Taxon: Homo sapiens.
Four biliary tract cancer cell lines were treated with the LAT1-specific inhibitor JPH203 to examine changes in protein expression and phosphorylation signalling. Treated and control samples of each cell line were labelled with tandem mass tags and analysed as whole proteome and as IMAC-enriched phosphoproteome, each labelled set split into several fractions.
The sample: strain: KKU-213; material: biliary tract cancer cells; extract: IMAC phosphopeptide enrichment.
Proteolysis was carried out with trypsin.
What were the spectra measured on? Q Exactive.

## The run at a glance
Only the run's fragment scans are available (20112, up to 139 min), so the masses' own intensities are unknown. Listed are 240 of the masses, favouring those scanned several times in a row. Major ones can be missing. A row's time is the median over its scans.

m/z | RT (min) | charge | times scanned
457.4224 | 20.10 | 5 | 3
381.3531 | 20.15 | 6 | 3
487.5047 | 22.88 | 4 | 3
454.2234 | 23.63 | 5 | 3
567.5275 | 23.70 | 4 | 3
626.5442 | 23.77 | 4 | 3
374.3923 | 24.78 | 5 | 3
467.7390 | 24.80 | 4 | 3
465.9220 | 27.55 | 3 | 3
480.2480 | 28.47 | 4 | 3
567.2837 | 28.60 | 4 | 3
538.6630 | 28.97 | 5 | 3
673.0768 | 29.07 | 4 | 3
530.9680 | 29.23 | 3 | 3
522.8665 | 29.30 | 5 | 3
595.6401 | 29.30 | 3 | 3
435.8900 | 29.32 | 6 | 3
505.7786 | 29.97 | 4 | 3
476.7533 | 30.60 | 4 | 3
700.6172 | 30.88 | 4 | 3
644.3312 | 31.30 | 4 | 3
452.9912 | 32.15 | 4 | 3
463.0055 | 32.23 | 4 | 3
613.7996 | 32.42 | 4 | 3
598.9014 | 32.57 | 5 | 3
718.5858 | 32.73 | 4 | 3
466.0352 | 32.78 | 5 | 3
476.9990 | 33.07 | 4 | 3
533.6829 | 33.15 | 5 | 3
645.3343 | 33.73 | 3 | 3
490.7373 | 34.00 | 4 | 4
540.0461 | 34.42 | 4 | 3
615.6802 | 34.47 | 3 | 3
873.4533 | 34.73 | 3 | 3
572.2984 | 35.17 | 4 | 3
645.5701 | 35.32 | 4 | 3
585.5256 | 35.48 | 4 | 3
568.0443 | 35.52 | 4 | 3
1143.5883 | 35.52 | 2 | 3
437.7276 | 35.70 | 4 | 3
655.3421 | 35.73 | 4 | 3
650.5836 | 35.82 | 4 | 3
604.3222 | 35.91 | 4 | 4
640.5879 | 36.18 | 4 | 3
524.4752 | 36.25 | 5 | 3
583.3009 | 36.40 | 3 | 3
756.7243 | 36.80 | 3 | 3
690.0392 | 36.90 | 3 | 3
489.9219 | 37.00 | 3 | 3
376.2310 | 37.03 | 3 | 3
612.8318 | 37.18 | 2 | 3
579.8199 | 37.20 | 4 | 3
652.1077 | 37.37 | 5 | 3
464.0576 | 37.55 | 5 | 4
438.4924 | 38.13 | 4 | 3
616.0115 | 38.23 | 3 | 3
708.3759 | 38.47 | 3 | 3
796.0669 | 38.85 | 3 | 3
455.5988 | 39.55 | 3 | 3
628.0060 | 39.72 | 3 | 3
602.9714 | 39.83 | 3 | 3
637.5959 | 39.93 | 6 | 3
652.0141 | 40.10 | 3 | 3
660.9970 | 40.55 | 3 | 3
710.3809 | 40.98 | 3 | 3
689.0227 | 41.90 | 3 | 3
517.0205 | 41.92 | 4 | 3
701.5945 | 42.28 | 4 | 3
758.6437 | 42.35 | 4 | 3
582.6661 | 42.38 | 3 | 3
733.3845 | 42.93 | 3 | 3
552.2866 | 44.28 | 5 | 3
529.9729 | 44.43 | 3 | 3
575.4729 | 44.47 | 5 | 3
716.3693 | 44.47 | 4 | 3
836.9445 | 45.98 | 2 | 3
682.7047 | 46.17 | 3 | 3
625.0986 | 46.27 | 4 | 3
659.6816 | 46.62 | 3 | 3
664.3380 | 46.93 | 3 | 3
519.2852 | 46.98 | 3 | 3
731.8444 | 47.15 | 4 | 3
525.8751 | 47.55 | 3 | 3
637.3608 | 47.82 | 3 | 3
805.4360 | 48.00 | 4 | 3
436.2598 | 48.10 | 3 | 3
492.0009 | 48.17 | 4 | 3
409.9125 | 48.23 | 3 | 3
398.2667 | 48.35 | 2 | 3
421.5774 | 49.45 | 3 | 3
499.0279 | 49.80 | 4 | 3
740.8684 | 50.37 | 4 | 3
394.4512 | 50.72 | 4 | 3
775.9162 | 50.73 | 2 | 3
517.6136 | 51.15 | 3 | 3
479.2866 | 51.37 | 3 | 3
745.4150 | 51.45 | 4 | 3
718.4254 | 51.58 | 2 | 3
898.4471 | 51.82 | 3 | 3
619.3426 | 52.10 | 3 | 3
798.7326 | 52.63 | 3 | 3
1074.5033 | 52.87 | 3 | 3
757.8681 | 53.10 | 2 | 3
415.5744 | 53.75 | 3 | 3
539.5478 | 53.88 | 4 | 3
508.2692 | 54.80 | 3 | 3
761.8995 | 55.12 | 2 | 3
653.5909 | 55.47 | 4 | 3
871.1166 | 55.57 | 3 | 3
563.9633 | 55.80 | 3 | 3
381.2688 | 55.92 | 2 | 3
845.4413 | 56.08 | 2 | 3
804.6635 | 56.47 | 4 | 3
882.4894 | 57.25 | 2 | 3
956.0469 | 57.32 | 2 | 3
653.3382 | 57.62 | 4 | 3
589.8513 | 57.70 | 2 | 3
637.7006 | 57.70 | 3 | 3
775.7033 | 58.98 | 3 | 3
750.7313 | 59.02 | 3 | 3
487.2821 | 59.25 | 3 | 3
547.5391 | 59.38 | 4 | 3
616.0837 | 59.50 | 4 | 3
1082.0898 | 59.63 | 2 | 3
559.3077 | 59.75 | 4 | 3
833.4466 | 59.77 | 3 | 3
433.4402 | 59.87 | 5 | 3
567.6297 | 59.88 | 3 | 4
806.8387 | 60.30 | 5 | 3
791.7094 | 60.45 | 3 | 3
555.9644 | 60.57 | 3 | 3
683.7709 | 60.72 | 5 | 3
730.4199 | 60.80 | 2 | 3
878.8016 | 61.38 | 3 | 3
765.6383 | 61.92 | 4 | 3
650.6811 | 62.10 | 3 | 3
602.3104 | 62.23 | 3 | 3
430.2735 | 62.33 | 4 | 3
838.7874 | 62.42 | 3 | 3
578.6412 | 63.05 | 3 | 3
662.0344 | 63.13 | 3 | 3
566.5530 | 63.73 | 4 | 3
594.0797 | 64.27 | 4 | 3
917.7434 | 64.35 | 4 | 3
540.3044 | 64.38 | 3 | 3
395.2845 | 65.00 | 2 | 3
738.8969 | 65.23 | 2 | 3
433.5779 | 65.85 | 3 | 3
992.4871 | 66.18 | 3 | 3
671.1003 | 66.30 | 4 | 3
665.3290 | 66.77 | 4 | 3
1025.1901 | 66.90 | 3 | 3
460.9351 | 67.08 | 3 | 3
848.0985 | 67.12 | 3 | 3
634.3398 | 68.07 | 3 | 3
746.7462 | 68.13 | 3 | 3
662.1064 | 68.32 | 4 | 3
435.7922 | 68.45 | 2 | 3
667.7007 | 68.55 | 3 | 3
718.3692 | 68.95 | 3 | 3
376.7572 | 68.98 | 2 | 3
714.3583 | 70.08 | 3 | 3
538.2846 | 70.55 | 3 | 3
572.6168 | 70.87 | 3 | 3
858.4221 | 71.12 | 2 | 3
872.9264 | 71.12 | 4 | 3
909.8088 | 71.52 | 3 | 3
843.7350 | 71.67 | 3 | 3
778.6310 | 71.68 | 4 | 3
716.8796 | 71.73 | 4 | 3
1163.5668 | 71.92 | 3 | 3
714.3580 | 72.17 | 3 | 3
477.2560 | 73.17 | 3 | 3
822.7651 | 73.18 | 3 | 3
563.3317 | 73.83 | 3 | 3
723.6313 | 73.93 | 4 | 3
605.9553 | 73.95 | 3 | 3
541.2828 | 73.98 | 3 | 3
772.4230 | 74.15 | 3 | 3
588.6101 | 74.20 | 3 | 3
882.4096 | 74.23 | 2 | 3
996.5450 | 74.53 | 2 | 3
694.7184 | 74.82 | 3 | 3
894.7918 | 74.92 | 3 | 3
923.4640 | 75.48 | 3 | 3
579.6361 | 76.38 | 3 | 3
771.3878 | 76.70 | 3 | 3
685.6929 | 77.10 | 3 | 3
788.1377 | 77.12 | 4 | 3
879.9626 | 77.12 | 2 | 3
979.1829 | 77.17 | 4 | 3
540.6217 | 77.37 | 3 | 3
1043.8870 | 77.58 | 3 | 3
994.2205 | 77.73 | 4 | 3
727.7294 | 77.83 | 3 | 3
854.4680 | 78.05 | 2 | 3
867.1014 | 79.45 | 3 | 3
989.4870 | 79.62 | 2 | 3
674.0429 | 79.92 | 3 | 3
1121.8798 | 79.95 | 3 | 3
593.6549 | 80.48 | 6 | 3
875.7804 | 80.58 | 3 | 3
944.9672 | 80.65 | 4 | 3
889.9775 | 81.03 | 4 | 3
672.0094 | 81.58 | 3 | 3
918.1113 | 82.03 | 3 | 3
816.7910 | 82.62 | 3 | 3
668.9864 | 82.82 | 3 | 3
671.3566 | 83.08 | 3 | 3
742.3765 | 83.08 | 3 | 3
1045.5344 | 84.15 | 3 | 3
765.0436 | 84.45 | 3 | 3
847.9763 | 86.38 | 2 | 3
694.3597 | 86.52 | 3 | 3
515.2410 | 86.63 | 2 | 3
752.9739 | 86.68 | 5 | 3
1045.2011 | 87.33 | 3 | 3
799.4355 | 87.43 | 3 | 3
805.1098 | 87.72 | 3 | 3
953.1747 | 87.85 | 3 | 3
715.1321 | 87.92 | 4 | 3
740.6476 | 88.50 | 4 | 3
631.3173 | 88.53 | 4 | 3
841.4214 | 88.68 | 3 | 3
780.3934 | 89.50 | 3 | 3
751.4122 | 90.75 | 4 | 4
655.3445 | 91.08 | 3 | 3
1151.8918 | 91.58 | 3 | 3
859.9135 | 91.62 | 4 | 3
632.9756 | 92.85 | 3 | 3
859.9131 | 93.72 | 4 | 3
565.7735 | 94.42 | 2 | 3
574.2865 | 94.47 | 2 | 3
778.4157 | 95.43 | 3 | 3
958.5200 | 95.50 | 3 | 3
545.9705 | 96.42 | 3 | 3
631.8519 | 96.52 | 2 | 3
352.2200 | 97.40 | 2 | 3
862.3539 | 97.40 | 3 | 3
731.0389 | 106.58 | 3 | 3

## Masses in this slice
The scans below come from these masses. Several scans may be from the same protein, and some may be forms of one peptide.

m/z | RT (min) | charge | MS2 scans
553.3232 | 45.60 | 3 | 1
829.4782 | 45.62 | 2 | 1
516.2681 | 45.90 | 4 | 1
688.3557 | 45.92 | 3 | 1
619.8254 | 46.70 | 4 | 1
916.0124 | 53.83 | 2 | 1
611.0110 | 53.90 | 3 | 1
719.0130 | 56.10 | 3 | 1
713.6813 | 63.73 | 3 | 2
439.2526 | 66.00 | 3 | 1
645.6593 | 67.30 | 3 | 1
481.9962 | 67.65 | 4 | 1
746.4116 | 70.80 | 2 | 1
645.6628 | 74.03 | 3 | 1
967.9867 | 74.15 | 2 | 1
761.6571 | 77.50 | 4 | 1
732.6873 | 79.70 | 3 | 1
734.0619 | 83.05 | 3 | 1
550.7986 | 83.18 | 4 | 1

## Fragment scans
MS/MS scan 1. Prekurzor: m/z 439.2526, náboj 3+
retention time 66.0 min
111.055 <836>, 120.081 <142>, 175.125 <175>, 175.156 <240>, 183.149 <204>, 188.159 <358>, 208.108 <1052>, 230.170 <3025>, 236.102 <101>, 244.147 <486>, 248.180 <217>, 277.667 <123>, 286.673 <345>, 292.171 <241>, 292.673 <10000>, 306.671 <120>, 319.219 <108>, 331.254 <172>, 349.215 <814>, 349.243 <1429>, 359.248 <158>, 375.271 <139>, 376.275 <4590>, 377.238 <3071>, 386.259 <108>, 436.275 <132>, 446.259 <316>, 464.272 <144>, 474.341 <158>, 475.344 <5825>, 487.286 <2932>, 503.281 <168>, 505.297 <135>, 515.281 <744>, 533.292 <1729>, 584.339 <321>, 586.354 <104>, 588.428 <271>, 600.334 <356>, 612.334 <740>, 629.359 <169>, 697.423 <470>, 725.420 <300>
Matched peaks:
376.275 y1
475.344 y2
588.428 y3
377.238 b1
464.272 b2
359.248 y1-NH3
446.259 b2-H2O
533.292 b3-H3PO4
349.243 a1
436.275 a2
120.081 immonium F
230.170 tag ion
Proposed sequence: (+229.16)-FSS(+79.97)PIVK(+229.16) (0.98)
Protein: Nuclear pore complex protein Nup153 (NUP153, P49790)

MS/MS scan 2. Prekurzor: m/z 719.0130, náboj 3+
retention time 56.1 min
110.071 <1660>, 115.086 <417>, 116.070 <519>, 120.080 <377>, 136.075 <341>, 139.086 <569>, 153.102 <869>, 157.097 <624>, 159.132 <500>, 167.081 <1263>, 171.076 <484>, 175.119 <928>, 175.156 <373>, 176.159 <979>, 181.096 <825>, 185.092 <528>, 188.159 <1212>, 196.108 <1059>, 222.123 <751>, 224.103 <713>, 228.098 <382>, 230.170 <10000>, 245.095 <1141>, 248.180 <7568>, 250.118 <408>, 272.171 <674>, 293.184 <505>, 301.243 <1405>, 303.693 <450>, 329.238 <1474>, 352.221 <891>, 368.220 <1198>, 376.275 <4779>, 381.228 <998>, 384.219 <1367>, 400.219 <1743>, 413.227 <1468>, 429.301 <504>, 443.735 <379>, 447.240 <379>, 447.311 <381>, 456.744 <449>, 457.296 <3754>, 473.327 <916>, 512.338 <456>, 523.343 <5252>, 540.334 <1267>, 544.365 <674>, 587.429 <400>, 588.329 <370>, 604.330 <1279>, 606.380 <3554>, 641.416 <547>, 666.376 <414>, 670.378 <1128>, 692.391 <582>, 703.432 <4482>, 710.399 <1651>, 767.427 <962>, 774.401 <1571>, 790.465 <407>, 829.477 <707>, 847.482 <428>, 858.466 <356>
Matched peaks:
376.275 y1
523.343 y2
670.378 y3
767.427 y4
384.219 y4 2+
329.238 b1
457.296 b2
604.330 b3
606.380 y3-CH4SO
703.432 y4-CH4SO
352.221 y4-CH4SO 2+
447.240 y6-H3PO4 2+
540.334 b3-CH4SO
774.401 b5-H2O
301.243 a1
429.301 a2
120.080 immonium F
230.170 tag ion
Proposed sequence: (+229.16)-VQM(+15.99)TSPSSTGS(+79.97)PM(+15.99)FK(+229.16) (0.50); alternatively (+229.16)-VQM(+15.99)TS(+79.97)PSSTGSPM(+15.99)FK(+229.16) (0.30); alternatively (+229.16)-VQM(+15.99)T(+79.97)SPSSTGSPM(+15.99)FK(+229.16) (0.10)
The doubt is over which residue is modified.
Protein: Nuclear pore complex protein Nup153 (NUP153, P49790)

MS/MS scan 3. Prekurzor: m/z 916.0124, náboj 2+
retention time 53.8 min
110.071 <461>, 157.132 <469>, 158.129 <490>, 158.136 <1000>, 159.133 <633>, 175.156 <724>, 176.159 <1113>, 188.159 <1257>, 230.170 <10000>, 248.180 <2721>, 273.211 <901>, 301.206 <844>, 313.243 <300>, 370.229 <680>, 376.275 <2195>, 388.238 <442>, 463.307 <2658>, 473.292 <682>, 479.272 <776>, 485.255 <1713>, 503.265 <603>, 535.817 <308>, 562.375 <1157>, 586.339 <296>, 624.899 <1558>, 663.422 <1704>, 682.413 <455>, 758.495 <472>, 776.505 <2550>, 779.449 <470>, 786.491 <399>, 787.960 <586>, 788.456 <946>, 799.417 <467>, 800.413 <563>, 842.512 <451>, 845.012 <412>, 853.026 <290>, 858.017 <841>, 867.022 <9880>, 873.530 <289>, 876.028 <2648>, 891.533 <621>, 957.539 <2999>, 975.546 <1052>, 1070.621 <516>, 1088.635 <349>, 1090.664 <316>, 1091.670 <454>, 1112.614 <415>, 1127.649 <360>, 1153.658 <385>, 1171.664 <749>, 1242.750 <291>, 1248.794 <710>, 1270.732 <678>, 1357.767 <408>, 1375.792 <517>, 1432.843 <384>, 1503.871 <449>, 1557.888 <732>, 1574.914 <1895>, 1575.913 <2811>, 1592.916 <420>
Matched peaks:
376.275 y1
463.307 y2
562.375 y3
663.422 y4
776.505 y5
891.533 y6
1248.794 y7
624.899 y7 2+
682.413 y8 2+
301.206 b1
758.495 y5-H2O
873.530 y6-H2O
1432.843 y9-H3PO4
370.229 b2-H3PO4
485.255 b3-H3PO4
842.512 b4-H3PO4
957.539 b5-H3PO4
479.272 b5-H3PO4 2+
1070.621 b6-H3PO4
535.817 b6-H3PO4 2+
1171.664 b7-H3PO4
586.339 b7-H3PO4 2+
1270.732 b8-H3PO4
1357.767 b9-H3PO4
273.211 a1
867.022 precursor-H3PO4 2+
473.292 internal DK(+229.16)
230.170 tag ion
Proposed sequence: (+229.16)-AS(+79.97)DK(+229.16)DITVSK(+229.16) (0.99)
Protein: Nuclear pore complex protein Nup153 (NUP153, P49790)

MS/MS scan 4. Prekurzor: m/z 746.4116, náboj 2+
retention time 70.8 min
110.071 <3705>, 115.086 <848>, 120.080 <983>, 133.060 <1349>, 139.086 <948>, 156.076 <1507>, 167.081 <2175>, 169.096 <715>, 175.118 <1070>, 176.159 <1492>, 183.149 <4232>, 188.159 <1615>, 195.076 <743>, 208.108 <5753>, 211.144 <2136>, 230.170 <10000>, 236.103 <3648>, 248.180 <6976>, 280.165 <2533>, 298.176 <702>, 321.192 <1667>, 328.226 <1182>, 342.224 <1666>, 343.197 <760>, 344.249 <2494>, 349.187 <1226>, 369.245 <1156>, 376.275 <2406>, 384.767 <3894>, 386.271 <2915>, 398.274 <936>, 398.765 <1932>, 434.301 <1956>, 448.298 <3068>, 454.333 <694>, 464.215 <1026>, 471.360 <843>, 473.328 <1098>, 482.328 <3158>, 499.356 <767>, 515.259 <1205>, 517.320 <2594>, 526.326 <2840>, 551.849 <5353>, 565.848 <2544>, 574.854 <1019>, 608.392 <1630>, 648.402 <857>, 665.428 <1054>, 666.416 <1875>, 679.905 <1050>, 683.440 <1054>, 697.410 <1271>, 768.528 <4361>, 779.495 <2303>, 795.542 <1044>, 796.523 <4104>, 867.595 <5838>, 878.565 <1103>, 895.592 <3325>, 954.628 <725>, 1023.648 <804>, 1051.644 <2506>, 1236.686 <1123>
Matched peaks:
133.060 y1
343.197 y3
386.271 b1
499.356 b2
683.440 b4
796.523 b5
398.765 b5 2+
895.592 b6
448.298 b6 2+
482.328 b2-NH3
665.428 b4-H2O
666.416 b4-NH3
779.495 b5-NH3
878.565 b6-NH3
1051.644 b8-H3PO4
526.326 b8-H3PO4 2+
574.854 b9-H3PO4 2+
471.360 a2
768.528 a5
867.595 a6
280.165 internal IPS-H2O
298.176 internal IPS
230.170 tag ion
Proposed sequence: (+229.16)-RIPSIVSS(+79.97)PLN (0.90); alternatively (+229.16)-RIPSIVS(+79.97)SPLN (0.10)
The doubt is over which residue is modified.
Protein: Nuclear pore complex protein Nup153 (NUP153, P49790)

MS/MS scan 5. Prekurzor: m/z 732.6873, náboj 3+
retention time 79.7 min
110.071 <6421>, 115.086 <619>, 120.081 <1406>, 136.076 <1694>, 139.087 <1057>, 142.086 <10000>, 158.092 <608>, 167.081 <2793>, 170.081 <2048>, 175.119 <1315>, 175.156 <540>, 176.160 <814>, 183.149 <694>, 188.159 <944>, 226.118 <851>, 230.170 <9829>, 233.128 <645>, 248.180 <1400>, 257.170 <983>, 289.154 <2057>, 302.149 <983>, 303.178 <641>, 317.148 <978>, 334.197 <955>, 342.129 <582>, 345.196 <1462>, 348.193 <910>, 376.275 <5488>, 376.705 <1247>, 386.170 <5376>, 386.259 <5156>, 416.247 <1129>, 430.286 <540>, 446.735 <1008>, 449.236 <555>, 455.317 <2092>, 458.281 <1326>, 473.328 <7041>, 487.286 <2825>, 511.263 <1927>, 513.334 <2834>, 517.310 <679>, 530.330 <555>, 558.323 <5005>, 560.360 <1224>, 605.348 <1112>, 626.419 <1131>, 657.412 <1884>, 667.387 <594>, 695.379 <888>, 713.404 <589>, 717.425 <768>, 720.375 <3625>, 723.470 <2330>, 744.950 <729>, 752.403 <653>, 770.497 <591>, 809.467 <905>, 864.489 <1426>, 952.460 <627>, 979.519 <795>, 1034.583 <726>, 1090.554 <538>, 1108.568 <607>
Matched peaks:
175.119 y1
303.178 y3
517.310 y5
717.425 y7
864.489 y8
979.519 y9
1108.568 y10
416.247 b1
487.286 b2
558.323 b3
695.379 b4
348.193 b4 2+
752.403 b5
376.705 b5 2+
158.092 y1-NH3
1090.554 y10-H2O
446.735 b7-H3PO4 2+
530.330 a3
667.387 a4
342.129 internal PED
449.236 internal FSLT
110.071 immonium H
120.081 immonium F
230.170 tag ion
Proposed sequence: (+229.16)-WAAHGAS(+79.97)PEDFSLTLGAR isolated at M+1 (0.99)
Protein: Pleckstrin homology-like domain family B member 1 (PHLDB1, Q86UU1)

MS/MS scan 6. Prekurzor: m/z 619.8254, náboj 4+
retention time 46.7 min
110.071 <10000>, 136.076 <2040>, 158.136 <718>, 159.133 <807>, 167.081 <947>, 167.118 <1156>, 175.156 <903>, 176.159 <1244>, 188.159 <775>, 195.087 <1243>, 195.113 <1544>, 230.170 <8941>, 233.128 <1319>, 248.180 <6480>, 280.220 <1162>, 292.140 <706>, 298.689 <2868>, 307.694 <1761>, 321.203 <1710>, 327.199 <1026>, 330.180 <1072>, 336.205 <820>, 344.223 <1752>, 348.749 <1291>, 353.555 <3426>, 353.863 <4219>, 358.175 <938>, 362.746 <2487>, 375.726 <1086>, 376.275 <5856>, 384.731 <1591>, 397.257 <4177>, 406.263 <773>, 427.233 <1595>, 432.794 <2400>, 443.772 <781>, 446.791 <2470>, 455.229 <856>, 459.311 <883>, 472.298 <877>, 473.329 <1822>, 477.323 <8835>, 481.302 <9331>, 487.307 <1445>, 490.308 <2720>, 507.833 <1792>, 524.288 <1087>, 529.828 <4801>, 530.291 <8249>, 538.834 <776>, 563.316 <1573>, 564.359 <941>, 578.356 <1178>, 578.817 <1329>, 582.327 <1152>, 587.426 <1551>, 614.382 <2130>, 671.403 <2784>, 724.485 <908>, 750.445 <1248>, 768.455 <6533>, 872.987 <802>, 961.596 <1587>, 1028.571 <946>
Matched peaks:
376.275 y1
477.323 y2
614.382 y3
307.694 y3 2+
671.403 y4
336.205 y4 2+
768.455 y5
384.731 y5 2+
1028.571 y7
563.316 y8 2+
587.426 b1
724.485 b2
362.746 b2 2+
459.311 y2-H2O
298.689 y3-H2O 2+
327.199 y4-H2O 2+
750.445 y5-H2O
375.726 y5-H2O 2+
397.257 b3-H3PO4 2+
446.791 b4-H3PO4 2+
530.291 b5-H3PO4 2+
578.817 b6-H3PO4 2+
167.118 internal PP-CO
195.087 internal GH
195.113 internal PP
292.140 internal PGH
358.175 internal PPY
455.229 internal PPPY
110.071 immonium H
136.076 immonium Y
230.170 tag ion
Proposed sequence: (+229.16)-K(+229.16)HS(+79.97)VS(+79.97)PPPPYPGHTK(+229.16) (0.99)
Protein: Transmembrane gamma-carboxyglutamic acid protein 4 (PRRG4, Q9BZD6)

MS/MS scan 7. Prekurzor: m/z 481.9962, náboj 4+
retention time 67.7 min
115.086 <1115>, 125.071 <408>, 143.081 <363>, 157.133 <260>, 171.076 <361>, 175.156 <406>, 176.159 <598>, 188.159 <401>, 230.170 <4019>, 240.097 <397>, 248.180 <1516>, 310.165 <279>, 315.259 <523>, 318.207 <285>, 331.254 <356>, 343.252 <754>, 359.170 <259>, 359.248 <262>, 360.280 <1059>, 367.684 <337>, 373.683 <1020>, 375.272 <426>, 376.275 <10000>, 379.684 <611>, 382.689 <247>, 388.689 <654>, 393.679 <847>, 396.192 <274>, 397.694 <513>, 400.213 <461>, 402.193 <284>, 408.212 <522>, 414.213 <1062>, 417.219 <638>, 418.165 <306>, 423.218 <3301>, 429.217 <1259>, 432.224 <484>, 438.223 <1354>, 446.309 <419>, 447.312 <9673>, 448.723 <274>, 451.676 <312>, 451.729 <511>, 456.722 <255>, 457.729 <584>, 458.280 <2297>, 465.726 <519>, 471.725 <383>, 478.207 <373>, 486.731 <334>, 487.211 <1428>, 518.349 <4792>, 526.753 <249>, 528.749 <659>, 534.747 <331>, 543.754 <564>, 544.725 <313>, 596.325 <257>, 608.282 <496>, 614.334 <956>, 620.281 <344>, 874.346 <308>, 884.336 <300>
Matched peaks: none made
Proposed sequence: no reliable match

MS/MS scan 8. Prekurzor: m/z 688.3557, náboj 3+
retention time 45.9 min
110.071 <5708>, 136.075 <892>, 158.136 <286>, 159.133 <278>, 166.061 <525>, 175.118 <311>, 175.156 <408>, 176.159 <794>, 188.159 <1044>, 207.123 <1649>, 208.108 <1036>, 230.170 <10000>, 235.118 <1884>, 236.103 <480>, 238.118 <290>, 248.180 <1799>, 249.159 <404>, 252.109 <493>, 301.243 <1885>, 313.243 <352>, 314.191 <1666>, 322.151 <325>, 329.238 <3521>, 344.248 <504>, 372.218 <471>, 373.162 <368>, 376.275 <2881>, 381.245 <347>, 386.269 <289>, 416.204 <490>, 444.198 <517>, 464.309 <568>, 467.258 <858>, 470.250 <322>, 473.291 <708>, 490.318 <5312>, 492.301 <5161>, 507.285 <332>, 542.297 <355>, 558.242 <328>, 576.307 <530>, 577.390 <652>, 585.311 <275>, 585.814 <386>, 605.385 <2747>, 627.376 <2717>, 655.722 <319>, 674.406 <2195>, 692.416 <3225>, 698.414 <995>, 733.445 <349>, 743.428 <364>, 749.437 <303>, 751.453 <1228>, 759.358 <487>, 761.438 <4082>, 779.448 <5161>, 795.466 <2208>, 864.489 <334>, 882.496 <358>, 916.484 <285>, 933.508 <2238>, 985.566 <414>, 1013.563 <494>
Matched peaks:
376.275 y1
490.318 y2
627.376 y3
314.191 y3 2+
698.414 y4
795.466 y5
882.496 y6
329.238 b1
492.301 b2
605.385 b3
692.416 b4
779.448 b5
1013.563 b7
507.285 b7 2+
473.291 y2-NH3
864.489 y6-H2O
674.406 b4-H2O
761.438 b5-H2O
585.311 b9-H3PO4 2+
301.243 a1
464.309 a2
577.390 a3
751.453 a5
985.566 a7
207.123 internal PH-CO
235.118 internal PH
252.109 internal HN
322.151 internal SPH
110.071 immonium H
136.075 immonium Y
230.170 tag ion
585.814 b9-H3PO4 2+ M+1
Proposed sequence: (+229.16)-VYISSPHS(+79.97)SPAHNK(+229.16) isolated at M+1 (0.85); alternatively (+229.16)-VYISSPHSS(+79.97)PAHNK(+229.16) isolated at M+1 (0.15)
The doubt is over which residue is modified.
Protein: WD repeat-containing protein 11 (WDR11, Q9BZH6)

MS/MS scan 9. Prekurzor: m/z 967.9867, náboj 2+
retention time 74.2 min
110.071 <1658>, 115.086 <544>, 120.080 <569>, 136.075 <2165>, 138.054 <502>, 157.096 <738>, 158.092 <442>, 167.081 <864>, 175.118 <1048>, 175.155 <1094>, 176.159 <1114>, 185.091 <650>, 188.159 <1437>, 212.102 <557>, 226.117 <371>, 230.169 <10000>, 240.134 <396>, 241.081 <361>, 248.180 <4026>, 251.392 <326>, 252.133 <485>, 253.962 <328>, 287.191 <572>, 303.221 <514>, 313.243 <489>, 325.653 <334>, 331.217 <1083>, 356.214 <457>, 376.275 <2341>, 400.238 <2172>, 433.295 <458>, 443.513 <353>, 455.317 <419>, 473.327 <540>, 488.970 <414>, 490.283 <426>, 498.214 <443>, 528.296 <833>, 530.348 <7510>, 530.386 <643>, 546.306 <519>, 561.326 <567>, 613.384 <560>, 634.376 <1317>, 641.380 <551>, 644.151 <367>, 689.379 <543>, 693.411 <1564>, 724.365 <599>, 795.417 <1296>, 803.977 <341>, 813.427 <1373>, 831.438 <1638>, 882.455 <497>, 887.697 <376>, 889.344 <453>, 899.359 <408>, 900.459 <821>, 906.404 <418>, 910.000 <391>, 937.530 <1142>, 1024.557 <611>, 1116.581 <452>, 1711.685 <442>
Matched peaks:
376.275 y1
433.295 y2
530.348 y3
693.411 y4
937.530 y6
1024.557 y7
331.217 b1
498.214 b2
400.238 b2-H3PO4
528.296 b3-H3PO4
641.380 b4-H3PO4
813.427 b6-H3PO4
900.459 b7-H3PO4
303.221 a1
120.080 immonium F
136.075 immonium Y
230.169 tag ion
Proposed sequence: (+229.16)-TS(+79.97)QLGDSPFYPGK(+229.16) (0.85); alternatively (+229.16)-TSQLGDS(+79.97)PFYPGK(+229.16) (0.10)
The doubt is over which residue is modified.
Protein: Nuclear pore complex protein Nup153 (NUP153, P49790)

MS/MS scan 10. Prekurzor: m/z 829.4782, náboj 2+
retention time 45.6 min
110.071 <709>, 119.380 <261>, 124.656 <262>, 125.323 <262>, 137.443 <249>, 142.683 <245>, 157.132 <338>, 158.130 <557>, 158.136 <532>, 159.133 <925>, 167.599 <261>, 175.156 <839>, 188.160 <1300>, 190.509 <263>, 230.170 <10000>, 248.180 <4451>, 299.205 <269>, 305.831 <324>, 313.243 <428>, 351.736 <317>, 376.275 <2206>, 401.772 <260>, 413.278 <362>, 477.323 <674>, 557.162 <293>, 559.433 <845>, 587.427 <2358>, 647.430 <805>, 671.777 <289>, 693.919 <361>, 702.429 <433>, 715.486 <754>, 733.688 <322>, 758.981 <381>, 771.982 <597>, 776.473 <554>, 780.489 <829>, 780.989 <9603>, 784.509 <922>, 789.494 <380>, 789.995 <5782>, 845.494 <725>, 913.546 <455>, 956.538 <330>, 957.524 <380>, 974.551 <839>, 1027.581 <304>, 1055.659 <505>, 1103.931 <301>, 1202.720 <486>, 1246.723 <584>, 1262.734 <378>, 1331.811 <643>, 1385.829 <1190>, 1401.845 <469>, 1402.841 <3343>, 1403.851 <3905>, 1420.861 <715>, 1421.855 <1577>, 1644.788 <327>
Matched peaks:
376.275 y1
477.323 y2
647.430 y4
776.473 y5
587.427 b1
715.486 b2
845.494 y6-H3PO4
784.509 b3-H3PO4
913.546 b4-H3PO4
559.433 a1
780.489 precursor-H3PO4 2+
230.170 tag ion
Proposed sequence: (+229.16)-K(+229.16)QS(+79.97)EGLTK(+229.16) (0.99)
Protein: B-cell receptor-associated protein 31 (BCAP31, P51572)

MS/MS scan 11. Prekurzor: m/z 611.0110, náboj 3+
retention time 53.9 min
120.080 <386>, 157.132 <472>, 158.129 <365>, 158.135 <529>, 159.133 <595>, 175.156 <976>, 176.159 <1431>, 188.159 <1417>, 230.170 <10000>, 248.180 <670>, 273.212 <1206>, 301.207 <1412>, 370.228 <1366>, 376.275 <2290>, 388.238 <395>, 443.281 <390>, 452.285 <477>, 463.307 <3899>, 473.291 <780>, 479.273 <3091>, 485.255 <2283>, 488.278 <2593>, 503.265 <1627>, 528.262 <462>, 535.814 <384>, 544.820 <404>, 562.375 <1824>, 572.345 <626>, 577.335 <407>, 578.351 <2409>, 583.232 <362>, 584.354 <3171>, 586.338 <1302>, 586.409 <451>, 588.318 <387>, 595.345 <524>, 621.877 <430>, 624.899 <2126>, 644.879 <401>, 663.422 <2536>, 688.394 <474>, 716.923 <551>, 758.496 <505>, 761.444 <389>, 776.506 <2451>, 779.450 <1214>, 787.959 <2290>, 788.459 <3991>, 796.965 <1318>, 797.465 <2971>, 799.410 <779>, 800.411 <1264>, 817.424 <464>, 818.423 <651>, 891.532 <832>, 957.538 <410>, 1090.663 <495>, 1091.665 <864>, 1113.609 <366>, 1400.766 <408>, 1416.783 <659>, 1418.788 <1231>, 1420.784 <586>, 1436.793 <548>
The same neutral mass as scan 3, at another charge and at about the same time. Shared peaks include scan 3's b1, y1, y2, y3, y4, y5, y6 and y7 2+.
Matched peaks:
376.275 y1
463.307 y2
562.375 y3
663.422 y4
776.506 y5
891.532 y6
624.899 y7 2+
301.207 b1
583.232 b3
528.262 b5 2+
758.496 y5-H2O
716.923 y9-H3PO4 2+
370.228 b2-H3PO4
485.255 b3-H3PO4
957.538 b5-H3PO4
479.273 b5-H3PO4 2+
535.814 b6-H3PO4 2+
586.338 b7-H3PO4 2+
273.212 a1
578.351 precursor-H3PO4 3+
588.318 internal DK(+229.16)D
230.170 tag ion
Proposed sequence: (+229.16)-AS(+79.97)DK(+229.16)DITVSK(+229.16) (0.99)
Protein: Nuclear pore complex protein Nup153 (NUP153, P49790)

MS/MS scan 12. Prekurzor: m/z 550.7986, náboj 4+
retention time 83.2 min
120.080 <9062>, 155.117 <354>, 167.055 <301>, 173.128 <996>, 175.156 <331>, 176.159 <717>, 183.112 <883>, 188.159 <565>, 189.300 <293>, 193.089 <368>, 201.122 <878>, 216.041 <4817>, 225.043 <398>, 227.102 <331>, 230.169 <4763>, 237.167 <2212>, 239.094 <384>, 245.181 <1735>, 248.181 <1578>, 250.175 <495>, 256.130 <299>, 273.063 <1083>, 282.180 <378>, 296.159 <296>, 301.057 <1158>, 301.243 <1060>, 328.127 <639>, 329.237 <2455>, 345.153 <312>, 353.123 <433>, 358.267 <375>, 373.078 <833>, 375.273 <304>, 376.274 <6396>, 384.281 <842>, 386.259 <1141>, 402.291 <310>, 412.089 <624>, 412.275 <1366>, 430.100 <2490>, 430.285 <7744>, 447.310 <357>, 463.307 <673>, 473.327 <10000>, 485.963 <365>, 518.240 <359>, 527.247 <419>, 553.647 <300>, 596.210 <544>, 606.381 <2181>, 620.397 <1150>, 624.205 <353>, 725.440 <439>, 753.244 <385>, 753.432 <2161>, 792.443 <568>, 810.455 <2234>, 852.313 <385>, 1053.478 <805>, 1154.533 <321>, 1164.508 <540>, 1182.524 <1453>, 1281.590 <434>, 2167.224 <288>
Matched peaks:
376.274 y1
473.327 y2
237.167 y2 2+
620.397 y3
329.237 b1
430.285 b2
753.432 b5
810.455 b6
1053.478 b7
1182.524 b8
1281.590 b9
358.267 y1-H2O
412.275 b2-H2O
606.381 b4-H2O
792.443 b6-H2O
1164.508 b8-H2O
301.243 a1
402.291 a2
725.440 a5
1154.533 a8
173.128 internal VT-CO
183.112 internal VT-H2O
201.122 internal VT
227.102 internal PE
273.063 internal GY(+79.97)-CO
296.159 internal TPP
301.057 internal GY(+79.97)
373.078 internal Y(+79.97)E
412.089 internal EGY(+79.97)-H2O
430.100 internal EGY(+79.97)
624.205 internal PPEGY(+79.97)
753.244 internal PPEGY(+79.97)E
120.080 immonium F
216.041 immonium Y(ph)
230.169 tag ion
Proposed sequence: (+229.16)-VTPPEGY(+79.97)EVVTVFPK(+229.16) (0.99)
Protein: PDZ and LIM domain protein 1 (PDLIM1, O00151)

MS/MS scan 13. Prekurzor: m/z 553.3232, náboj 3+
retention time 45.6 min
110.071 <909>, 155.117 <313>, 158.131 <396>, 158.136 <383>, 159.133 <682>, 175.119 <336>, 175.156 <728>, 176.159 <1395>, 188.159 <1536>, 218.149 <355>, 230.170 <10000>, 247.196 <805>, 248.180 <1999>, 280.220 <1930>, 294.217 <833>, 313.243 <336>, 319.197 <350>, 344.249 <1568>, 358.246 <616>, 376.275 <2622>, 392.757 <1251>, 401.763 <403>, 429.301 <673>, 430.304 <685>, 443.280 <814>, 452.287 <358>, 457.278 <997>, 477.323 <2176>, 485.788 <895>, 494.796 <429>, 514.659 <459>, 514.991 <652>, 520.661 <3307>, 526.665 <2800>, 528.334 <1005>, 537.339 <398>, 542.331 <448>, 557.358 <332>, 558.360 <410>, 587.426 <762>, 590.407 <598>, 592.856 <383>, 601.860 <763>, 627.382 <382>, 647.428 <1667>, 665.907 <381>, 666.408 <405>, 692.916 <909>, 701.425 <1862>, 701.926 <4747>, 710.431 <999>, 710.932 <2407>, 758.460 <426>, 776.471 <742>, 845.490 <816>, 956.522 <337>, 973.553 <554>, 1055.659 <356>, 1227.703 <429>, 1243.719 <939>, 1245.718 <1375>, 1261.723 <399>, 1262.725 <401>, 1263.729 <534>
Same neutral mass as scan 10, in a different charge state and at about the same time. The peaks in common include scan 10's b1, y1, y2, y4 and y5.
Matched peaks:
376.275 y1
477.323 y2
590.407 y3
647.428 y4
776.471 y5
587.426 b1
294.217 b1 2+
358.246 b2 2+
758.460 y5-H2O
845.490 y6-H3PO4
973.553 y7-H3PO4
392.757 b3-H3PO4 2+
457.278 b4-H3PO4 2+
485.788 b5-H3PO4 2+
542.331 b6-H3PO4 2+
592.856 b7-H3PO4 2+
520.661 precursor-H3PO4 3+
230.170 tag ion
Proposed sequence: (+229.16)-K(+229.16)QS(+79.97)EGLTK(+229.16) (0.99)
Protein: B-cell receptor-associated protein 31 (BCAP31, P51572)

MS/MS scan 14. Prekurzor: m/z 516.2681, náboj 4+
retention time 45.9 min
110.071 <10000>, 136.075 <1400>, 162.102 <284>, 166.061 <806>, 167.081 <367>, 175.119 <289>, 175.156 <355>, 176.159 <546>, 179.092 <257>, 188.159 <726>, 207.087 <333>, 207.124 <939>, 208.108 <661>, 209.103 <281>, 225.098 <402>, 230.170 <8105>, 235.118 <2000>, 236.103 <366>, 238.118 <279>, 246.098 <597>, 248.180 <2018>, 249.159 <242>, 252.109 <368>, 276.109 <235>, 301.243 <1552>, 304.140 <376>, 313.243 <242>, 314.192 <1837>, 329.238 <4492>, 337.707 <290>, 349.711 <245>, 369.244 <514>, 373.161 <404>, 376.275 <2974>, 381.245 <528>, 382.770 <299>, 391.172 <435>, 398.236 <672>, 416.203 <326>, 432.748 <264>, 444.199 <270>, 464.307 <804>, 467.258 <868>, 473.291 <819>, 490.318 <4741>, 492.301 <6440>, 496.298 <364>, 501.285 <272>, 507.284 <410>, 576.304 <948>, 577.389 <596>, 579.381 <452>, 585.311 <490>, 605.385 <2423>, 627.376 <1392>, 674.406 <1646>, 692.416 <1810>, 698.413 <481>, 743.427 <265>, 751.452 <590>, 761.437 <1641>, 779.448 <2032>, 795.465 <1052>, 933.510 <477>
Matched peaks:
376.275 y1
490.318 y2
627.376 y3
314.192 y3 2+
698.413 y4
349.711 y4 2+
795.465 y5
398.236 y5 2+
329.238 b1
492.301 b2
605.385 b3
692.416 b4
779.448 b5
507.284 b7 2+
473.291 y2-NH3
432.748 y6-H3PO4 2+
674.406 b4-H2O
761.437 b5-H2O
585.311 b9-H3PO4 2+
301.243 a1
464.307 a2
577.389 a3
751.452 a5
207.087 internal HS-H2O
207.124 internal PH-CO
209.103 internal AH
225.098 internal HS
235.118 internal PH
252.109 internal HN
110.071 immonium H
136.075 immonium Y
230.170 tag ion
Proposed sequence: (+229.16)-VYISSPHSS(+79.97)PAHNK(+229.16) (0.95); alternatively (+229.16)-VYISSPHS(+79.97)SPAHNK(+229.16) (0.05)
The doubt is over which residue is modified.
Protein: WD repeat-containing protein 11 (WDR11, Q9BZH6)

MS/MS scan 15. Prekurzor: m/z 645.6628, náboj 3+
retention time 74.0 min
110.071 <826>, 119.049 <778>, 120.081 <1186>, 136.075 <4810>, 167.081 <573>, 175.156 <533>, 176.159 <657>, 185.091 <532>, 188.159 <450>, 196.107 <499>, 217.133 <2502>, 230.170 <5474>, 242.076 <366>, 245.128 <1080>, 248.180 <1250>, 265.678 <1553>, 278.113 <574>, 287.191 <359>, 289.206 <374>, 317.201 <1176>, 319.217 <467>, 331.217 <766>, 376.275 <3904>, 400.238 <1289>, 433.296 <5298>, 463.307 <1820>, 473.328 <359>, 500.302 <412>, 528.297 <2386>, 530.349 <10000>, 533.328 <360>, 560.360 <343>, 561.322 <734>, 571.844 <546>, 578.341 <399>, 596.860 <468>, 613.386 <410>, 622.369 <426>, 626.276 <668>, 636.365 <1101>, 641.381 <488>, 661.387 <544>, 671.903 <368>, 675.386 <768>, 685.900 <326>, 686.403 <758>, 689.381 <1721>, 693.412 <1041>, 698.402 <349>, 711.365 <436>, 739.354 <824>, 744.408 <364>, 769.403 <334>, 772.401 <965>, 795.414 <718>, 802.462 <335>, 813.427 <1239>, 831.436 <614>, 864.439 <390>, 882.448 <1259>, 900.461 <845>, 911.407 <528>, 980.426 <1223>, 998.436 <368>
Same neutral mass as scan 9, in a different charge state and at about the same time. The peaks in common include scan 9's b1, y1, y2, y3 and y4.
Matched peaks:
376.275 y1
433.296 y2
530.349 y3
265.678 y3 2+
693.412 y4
331.217 b1
626.276 b3
739.354 b4
911.407 b6
998.436 b7
400.238 b2-H3PO4
528.297 b3-H3PO4
641.381 b4-H3PO4
698.402 b5-H3PO4
813.427 b6-H3PO4
900.461 b7-H3PO4
980.426 b7-H2O
711.365 a4
167.081 internal SP-H2O
185.091 internal SP
217.133 internal PF-CO
245.128 internal PF
120.081 immonium F
136.075 immonium Y
230.170 tag ion
Proposed sequence: (+229.16)-TS(+79.97)QLGDSPFYPGK(+229.16) (0.98)
Protein: Nuclear pore complex protein Nup153 (NUP153, P49790)

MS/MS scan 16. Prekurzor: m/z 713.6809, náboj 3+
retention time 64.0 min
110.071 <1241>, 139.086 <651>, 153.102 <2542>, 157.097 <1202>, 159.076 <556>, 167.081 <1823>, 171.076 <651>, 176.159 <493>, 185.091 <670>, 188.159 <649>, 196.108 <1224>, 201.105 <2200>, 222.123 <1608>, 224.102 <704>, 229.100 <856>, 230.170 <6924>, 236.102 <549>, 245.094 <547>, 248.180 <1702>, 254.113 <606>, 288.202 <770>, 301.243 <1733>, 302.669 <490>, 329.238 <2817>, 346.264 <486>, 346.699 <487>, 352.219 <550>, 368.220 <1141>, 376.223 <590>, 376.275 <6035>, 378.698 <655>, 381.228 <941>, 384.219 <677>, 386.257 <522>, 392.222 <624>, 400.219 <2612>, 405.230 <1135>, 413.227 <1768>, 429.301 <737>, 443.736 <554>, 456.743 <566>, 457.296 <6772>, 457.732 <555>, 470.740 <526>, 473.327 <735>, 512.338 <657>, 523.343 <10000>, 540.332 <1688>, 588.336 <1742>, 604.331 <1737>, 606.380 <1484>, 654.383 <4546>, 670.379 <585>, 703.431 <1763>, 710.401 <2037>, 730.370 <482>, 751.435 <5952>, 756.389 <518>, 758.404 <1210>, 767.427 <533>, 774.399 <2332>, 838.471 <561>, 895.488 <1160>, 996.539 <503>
Matched peaks:
376.275 y1
523.343 y2
654.383 y3
751.435 y4
376.223 y4 2+
838.471 y5
895.488 y6
996.539 y7
329.238 b1
457.296 b2
604.331 b3
540.332 b3-CH4SO
774.399 b5-H3PO4
301.243 a1
429.301 a2
157.097 internal PS-CO
159.076 internal TG
167.081 internal PS-H2O
185.091 internal PS
201.105 internal PM-CO
229.100 internal PM
230.170 tag ion
Proposed sequence: (+229.16)-VQM(+15.99)TS(+79.97)PSSTGSPMFK(+229.16) (0.70); alternatively (+229.16)-VQM(+15.99)T(+79.97)SPSSTGSPMFK(+229.16) (0.20)
The doubt is over which residue is modified.
Protein: Nuclear pore complex protein Nup153 (NUP153, P49790)

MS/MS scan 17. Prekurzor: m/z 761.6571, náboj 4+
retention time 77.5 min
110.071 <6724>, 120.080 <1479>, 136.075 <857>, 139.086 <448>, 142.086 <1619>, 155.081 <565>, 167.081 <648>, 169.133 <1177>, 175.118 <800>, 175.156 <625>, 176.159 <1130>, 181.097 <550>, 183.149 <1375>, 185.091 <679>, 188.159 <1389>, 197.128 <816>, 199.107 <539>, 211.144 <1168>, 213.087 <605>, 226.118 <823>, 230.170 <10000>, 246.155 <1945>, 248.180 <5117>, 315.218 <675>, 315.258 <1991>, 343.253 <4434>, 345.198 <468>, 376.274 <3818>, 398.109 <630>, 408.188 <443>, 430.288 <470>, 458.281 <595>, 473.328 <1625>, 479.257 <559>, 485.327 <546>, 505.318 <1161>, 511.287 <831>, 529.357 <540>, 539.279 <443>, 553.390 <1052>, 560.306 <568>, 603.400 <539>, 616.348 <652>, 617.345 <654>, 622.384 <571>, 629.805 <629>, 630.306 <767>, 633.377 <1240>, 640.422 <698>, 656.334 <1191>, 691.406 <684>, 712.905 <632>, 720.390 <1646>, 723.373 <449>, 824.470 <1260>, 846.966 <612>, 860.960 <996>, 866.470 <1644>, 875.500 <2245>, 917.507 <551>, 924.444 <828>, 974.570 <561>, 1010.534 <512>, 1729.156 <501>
Matched peaks:
175.118 y1
246.155 y2
181.097 y3 2+
656.334 y6
866.470 y8
485.327 b3
622.384 b4
629.805 b10 2+
691.406 b5-H3PO4
110.071 immonium H
230.170 tag ion
630.306 b10 2+ M+1
Proposed sequence: (+229.16)-AALHS(+79.97)PVSEGAPVIPPSSGLPLPTPDAR isolated at M+1 (0.80)
Protein: Sphingosine kinase 2 (SPHK2, Q9NRA0), if the peptide is right

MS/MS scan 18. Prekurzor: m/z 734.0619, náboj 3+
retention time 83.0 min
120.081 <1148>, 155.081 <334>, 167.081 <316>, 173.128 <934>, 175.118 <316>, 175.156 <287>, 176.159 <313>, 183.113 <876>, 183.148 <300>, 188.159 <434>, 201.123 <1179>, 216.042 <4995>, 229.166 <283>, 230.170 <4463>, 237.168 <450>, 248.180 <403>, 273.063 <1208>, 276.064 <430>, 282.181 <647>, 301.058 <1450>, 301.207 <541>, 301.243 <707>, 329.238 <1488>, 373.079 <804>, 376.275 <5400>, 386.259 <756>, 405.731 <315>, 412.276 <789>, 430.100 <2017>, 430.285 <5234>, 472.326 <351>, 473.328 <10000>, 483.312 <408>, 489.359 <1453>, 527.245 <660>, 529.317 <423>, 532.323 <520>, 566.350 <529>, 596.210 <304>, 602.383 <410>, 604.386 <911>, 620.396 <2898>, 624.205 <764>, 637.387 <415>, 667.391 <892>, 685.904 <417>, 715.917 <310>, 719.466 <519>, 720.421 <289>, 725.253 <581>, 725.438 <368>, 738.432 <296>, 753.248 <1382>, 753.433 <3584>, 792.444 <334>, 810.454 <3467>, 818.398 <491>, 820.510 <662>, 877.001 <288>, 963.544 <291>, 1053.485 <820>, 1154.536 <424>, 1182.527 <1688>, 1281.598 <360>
The same neutral mass as scan 12, in a different charge state and at about the same time. Recurring here: that scan's b6, b7, b8, b9, y1, y2, y2 2+ and y3.
Matched peaks:
376.275 y1
473.328 y2
237.168 y2 2+
620.396 y3
719.466 y4
820.510 y5
329.238 b1
430.285 b2
753.433 b5
810.454 b6
1053.485 b7
1182.527 b8
1281.598 b9
602.383 y3-H2O
412.276 b2-H2O
792.444 b6-H2O
301.243 a1
725.438 a5
1154.536 a8
173.128 internal VT-CO
183.113 internal VT-H2O
201.123 internal VT
273.063 internal GY(+79.97)-CO
301.058 internal GY(+79.97)
373.079 internal Y(+79.97)E
430.100 internal EGY(+79.97)
624.205 internal PPEGY(+79.97)
753.248 internal PPEGY(+79.97)E
120.081 immonium F
216.042 immonium Y(ph)
230.170 tag ion
Proposed sequence: (+229.16)-VTPPEGY(+79.97)EVVTVFPK(+229.16) (0.99)
Protein: PDZ and LIM domain protein 1 (PDLIM1, O00151)

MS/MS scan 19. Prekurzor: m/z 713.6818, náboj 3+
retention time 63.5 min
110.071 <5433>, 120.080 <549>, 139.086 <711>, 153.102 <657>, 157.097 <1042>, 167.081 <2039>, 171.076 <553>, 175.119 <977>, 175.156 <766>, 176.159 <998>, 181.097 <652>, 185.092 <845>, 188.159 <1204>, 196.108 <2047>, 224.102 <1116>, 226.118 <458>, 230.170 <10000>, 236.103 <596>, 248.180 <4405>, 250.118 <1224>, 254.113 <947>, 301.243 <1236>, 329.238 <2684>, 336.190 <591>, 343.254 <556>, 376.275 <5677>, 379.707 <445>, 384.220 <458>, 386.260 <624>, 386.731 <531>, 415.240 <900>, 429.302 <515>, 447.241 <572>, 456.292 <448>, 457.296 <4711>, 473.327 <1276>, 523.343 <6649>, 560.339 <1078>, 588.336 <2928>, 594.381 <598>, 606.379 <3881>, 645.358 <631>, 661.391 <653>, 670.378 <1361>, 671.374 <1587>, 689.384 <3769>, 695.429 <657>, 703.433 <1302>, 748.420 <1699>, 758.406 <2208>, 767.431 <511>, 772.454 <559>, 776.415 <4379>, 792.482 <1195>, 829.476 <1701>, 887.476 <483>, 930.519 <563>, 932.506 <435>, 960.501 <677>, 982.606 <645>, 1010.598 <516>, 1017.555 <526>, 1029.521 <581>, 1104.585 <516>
Matched peaks:
376.275 y1
523.343 y2
670.378 y3
767.431 y4
384.220 y4 2+
329.238 b1
457.296 b2
588.336 b3
689.384 b4
776.415 b5
960.501 b7
606.379 y3-CH4SO
703.433 y4-CH4SO
447.241 y6-H3PO4 2+
671.374 b4-H2O
758.406 b5-H2O
1029.521 b8-H2O
301.243 a1
429.302 a2
560.339 a3
661.391 a4
748.420 a5
932.506 a7
157.097 internal SP-CO
167.081 internal SP-H2O
185.092 internal SP
120.080 immonium F
230.170 tag ion
Proposed sequence: (+229.16)-VQMTSPSSTGS(+79.97)PM(+15.99)FK(+229.16) (0.90)
Protein: Nuclear pore complex protein Nup153 (NUP153, P49790)

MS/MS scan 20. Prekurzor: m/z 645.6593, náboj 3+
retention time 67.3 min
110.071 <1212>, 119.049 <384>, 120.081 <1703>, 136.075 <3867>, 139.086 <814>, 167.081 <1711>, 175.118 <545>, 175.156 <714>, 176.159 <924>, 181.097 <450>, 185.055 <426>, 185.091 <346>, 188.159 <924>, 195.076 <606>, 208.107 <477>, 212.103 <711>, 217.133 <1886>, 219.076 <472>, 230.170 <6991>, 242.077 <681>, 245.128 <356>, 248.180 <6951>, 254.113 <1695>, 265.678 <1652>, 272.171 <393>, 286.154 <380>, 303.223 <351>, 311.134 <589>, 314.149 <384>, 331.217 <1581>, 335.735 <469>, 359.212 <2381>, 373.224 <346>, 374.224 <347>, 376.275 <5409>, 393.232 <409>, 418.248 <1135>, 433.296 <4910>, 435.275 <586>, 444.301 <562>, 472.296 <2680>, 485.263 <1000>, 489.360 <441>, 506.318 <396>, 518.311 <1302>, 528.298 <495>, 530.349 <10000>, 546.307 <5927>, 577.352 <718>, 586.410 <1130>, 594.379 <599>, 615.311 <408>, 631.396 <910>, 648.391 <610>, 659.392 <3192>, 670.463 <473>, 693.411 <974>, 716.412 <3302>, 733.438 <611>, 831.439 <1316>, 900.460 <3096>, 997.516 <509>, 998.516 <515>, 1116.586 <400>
Same neutral mass as scan 9, in a different charge state, but 7 min earlier. A modification may sit on another residue here, which would move the fragments between the two sites. Shared peaks include scan 9's b1, y1, y2, y3 and y4.
Matched peaks:
376.275 y1
433.296 y2
530.349 y3
265.678 y3 2+
693.411 y4
331.217 b1
418.248 b2
546.307 b3
659.392 b4
716.412 b5
831.439 b6
528.298 b3-H2O
900.460 b7-H3PO4
997.516 b8-H3PO4
303.223 a1
518.311 a3
631.396 a4
217.133 internal PF-CO
245.128 internal PF
120.081 immonium F
136.075 immonium Y
230.170 tag ion
998.516 b8-H3PO4 M+1
Proposed sequence: (+229.16)-TSQLGDS(+79.97)PFYPGK(+229.16) (0.99)
Protein: Nuclear pore complex protein Nup153 (NUP153, P49790)

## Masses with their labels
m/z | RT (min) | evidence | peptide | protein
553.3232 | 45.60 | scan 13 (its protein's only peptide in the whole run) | (+229.16)-K(+229.16)QS(+79.97)EGLTK(+229.16) | BCAP31 (rests on one peptide)
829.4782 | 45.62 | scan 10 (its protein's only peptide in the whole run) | (+229.16)-K(+229.16)QS(+79.97)EGLTK(+229.16) | BCAP31 (rests on one peptide)
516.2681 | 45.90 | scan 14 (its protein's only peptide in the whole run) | (+229.16)-VYISSPHSS(+79.97)PAHNK(+229.16) (site uncertain) | WDR11 (rests on one peptide)
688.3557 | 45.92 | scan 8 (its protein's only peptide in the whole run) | (+229.16)-VYISSPHS(+79.97)SPAHNK(+229.16) isolated at M+1 (site uncertain) | WDR11 (rests on one peptide)
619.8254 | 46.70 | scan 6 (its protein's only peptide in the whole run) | (+229.16)-K(+229.16)HS(+79.97)VS(+79.97)PPPPYPGHTK(+229.16) | PRRG4 (rests on one peptide)
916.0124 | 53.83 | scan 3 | (+229.16)-AS(+79.97)DK(+229.16)DITVSK(+229.16) | NUP153
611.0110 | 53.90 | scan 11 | (+229.16)-AS(+79.97)DK(+229.16)DITVSK(+229.16) | NUP153
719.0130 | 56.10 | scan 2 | (+229.16)-VQM(+15.99)TSPSSTGS(+79.97)PM(+15.99)FK(+229.16) (site uncertain) | NUP153
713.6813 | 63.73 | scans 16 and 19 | (+229.16)-VQMTSPSSTGS(+79.97)PM(+15.99)FK(+229.16) | NUP153
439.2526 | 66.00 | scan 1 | (+229.16)-FSS(+79.97)PIVK(+229.16) | NUP153
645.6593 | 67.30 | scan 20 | (+229.16)-TSQLGDS(+79.97)PFYPGK(+229.16) | NUP153
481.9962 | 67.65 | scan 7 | not assigned | -
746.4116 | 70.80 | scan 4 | (+229.16)-RIPSIVSS(+79.97)PLN (site uncertain) | NUP153
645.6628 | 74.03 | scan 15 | (+229.16)-TS(+79.97)QLGDSPFYPGK(+229.16) | NUP153
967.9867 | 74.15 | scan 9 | (+229.16)-TS(+79.97)QLGDSPFYPGK(+229.16) (site uncertain) | NUP153
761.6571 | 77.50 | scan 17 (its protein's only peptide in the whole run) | (+229.16)-AALHS(+79.97)PVSEGAPVIPPSSGLPLPTPDAR isolated at M+1 (uncertain) | SPHK2, if the peptide is right (rests on one peptide)
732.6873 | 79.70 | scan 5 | (+229.16)-WAAHGAS(+79.97)PEDFSLTLGAR isolated at M+1 | PHLDB1
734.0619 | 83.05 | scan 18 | (+229.16)-VTPPEGY(+79.97)EVVTVFPK(+229.16) | PDLIM1
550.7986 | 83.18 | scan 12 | (+229.16)-VTPPEGY(+79.97)EVVTVFPK(+229.16) | PDLIM1

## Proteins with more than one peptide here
- Scans 1, 2, 3, 4, 9, 11, 15, 16, 19 and 20: 5 peptides of Nuclear pore complex protein Nup153 (NUP153, P49790). These scans cover residues 191-200, 251-263, 327-337 and 512-533 of its 1475 residues.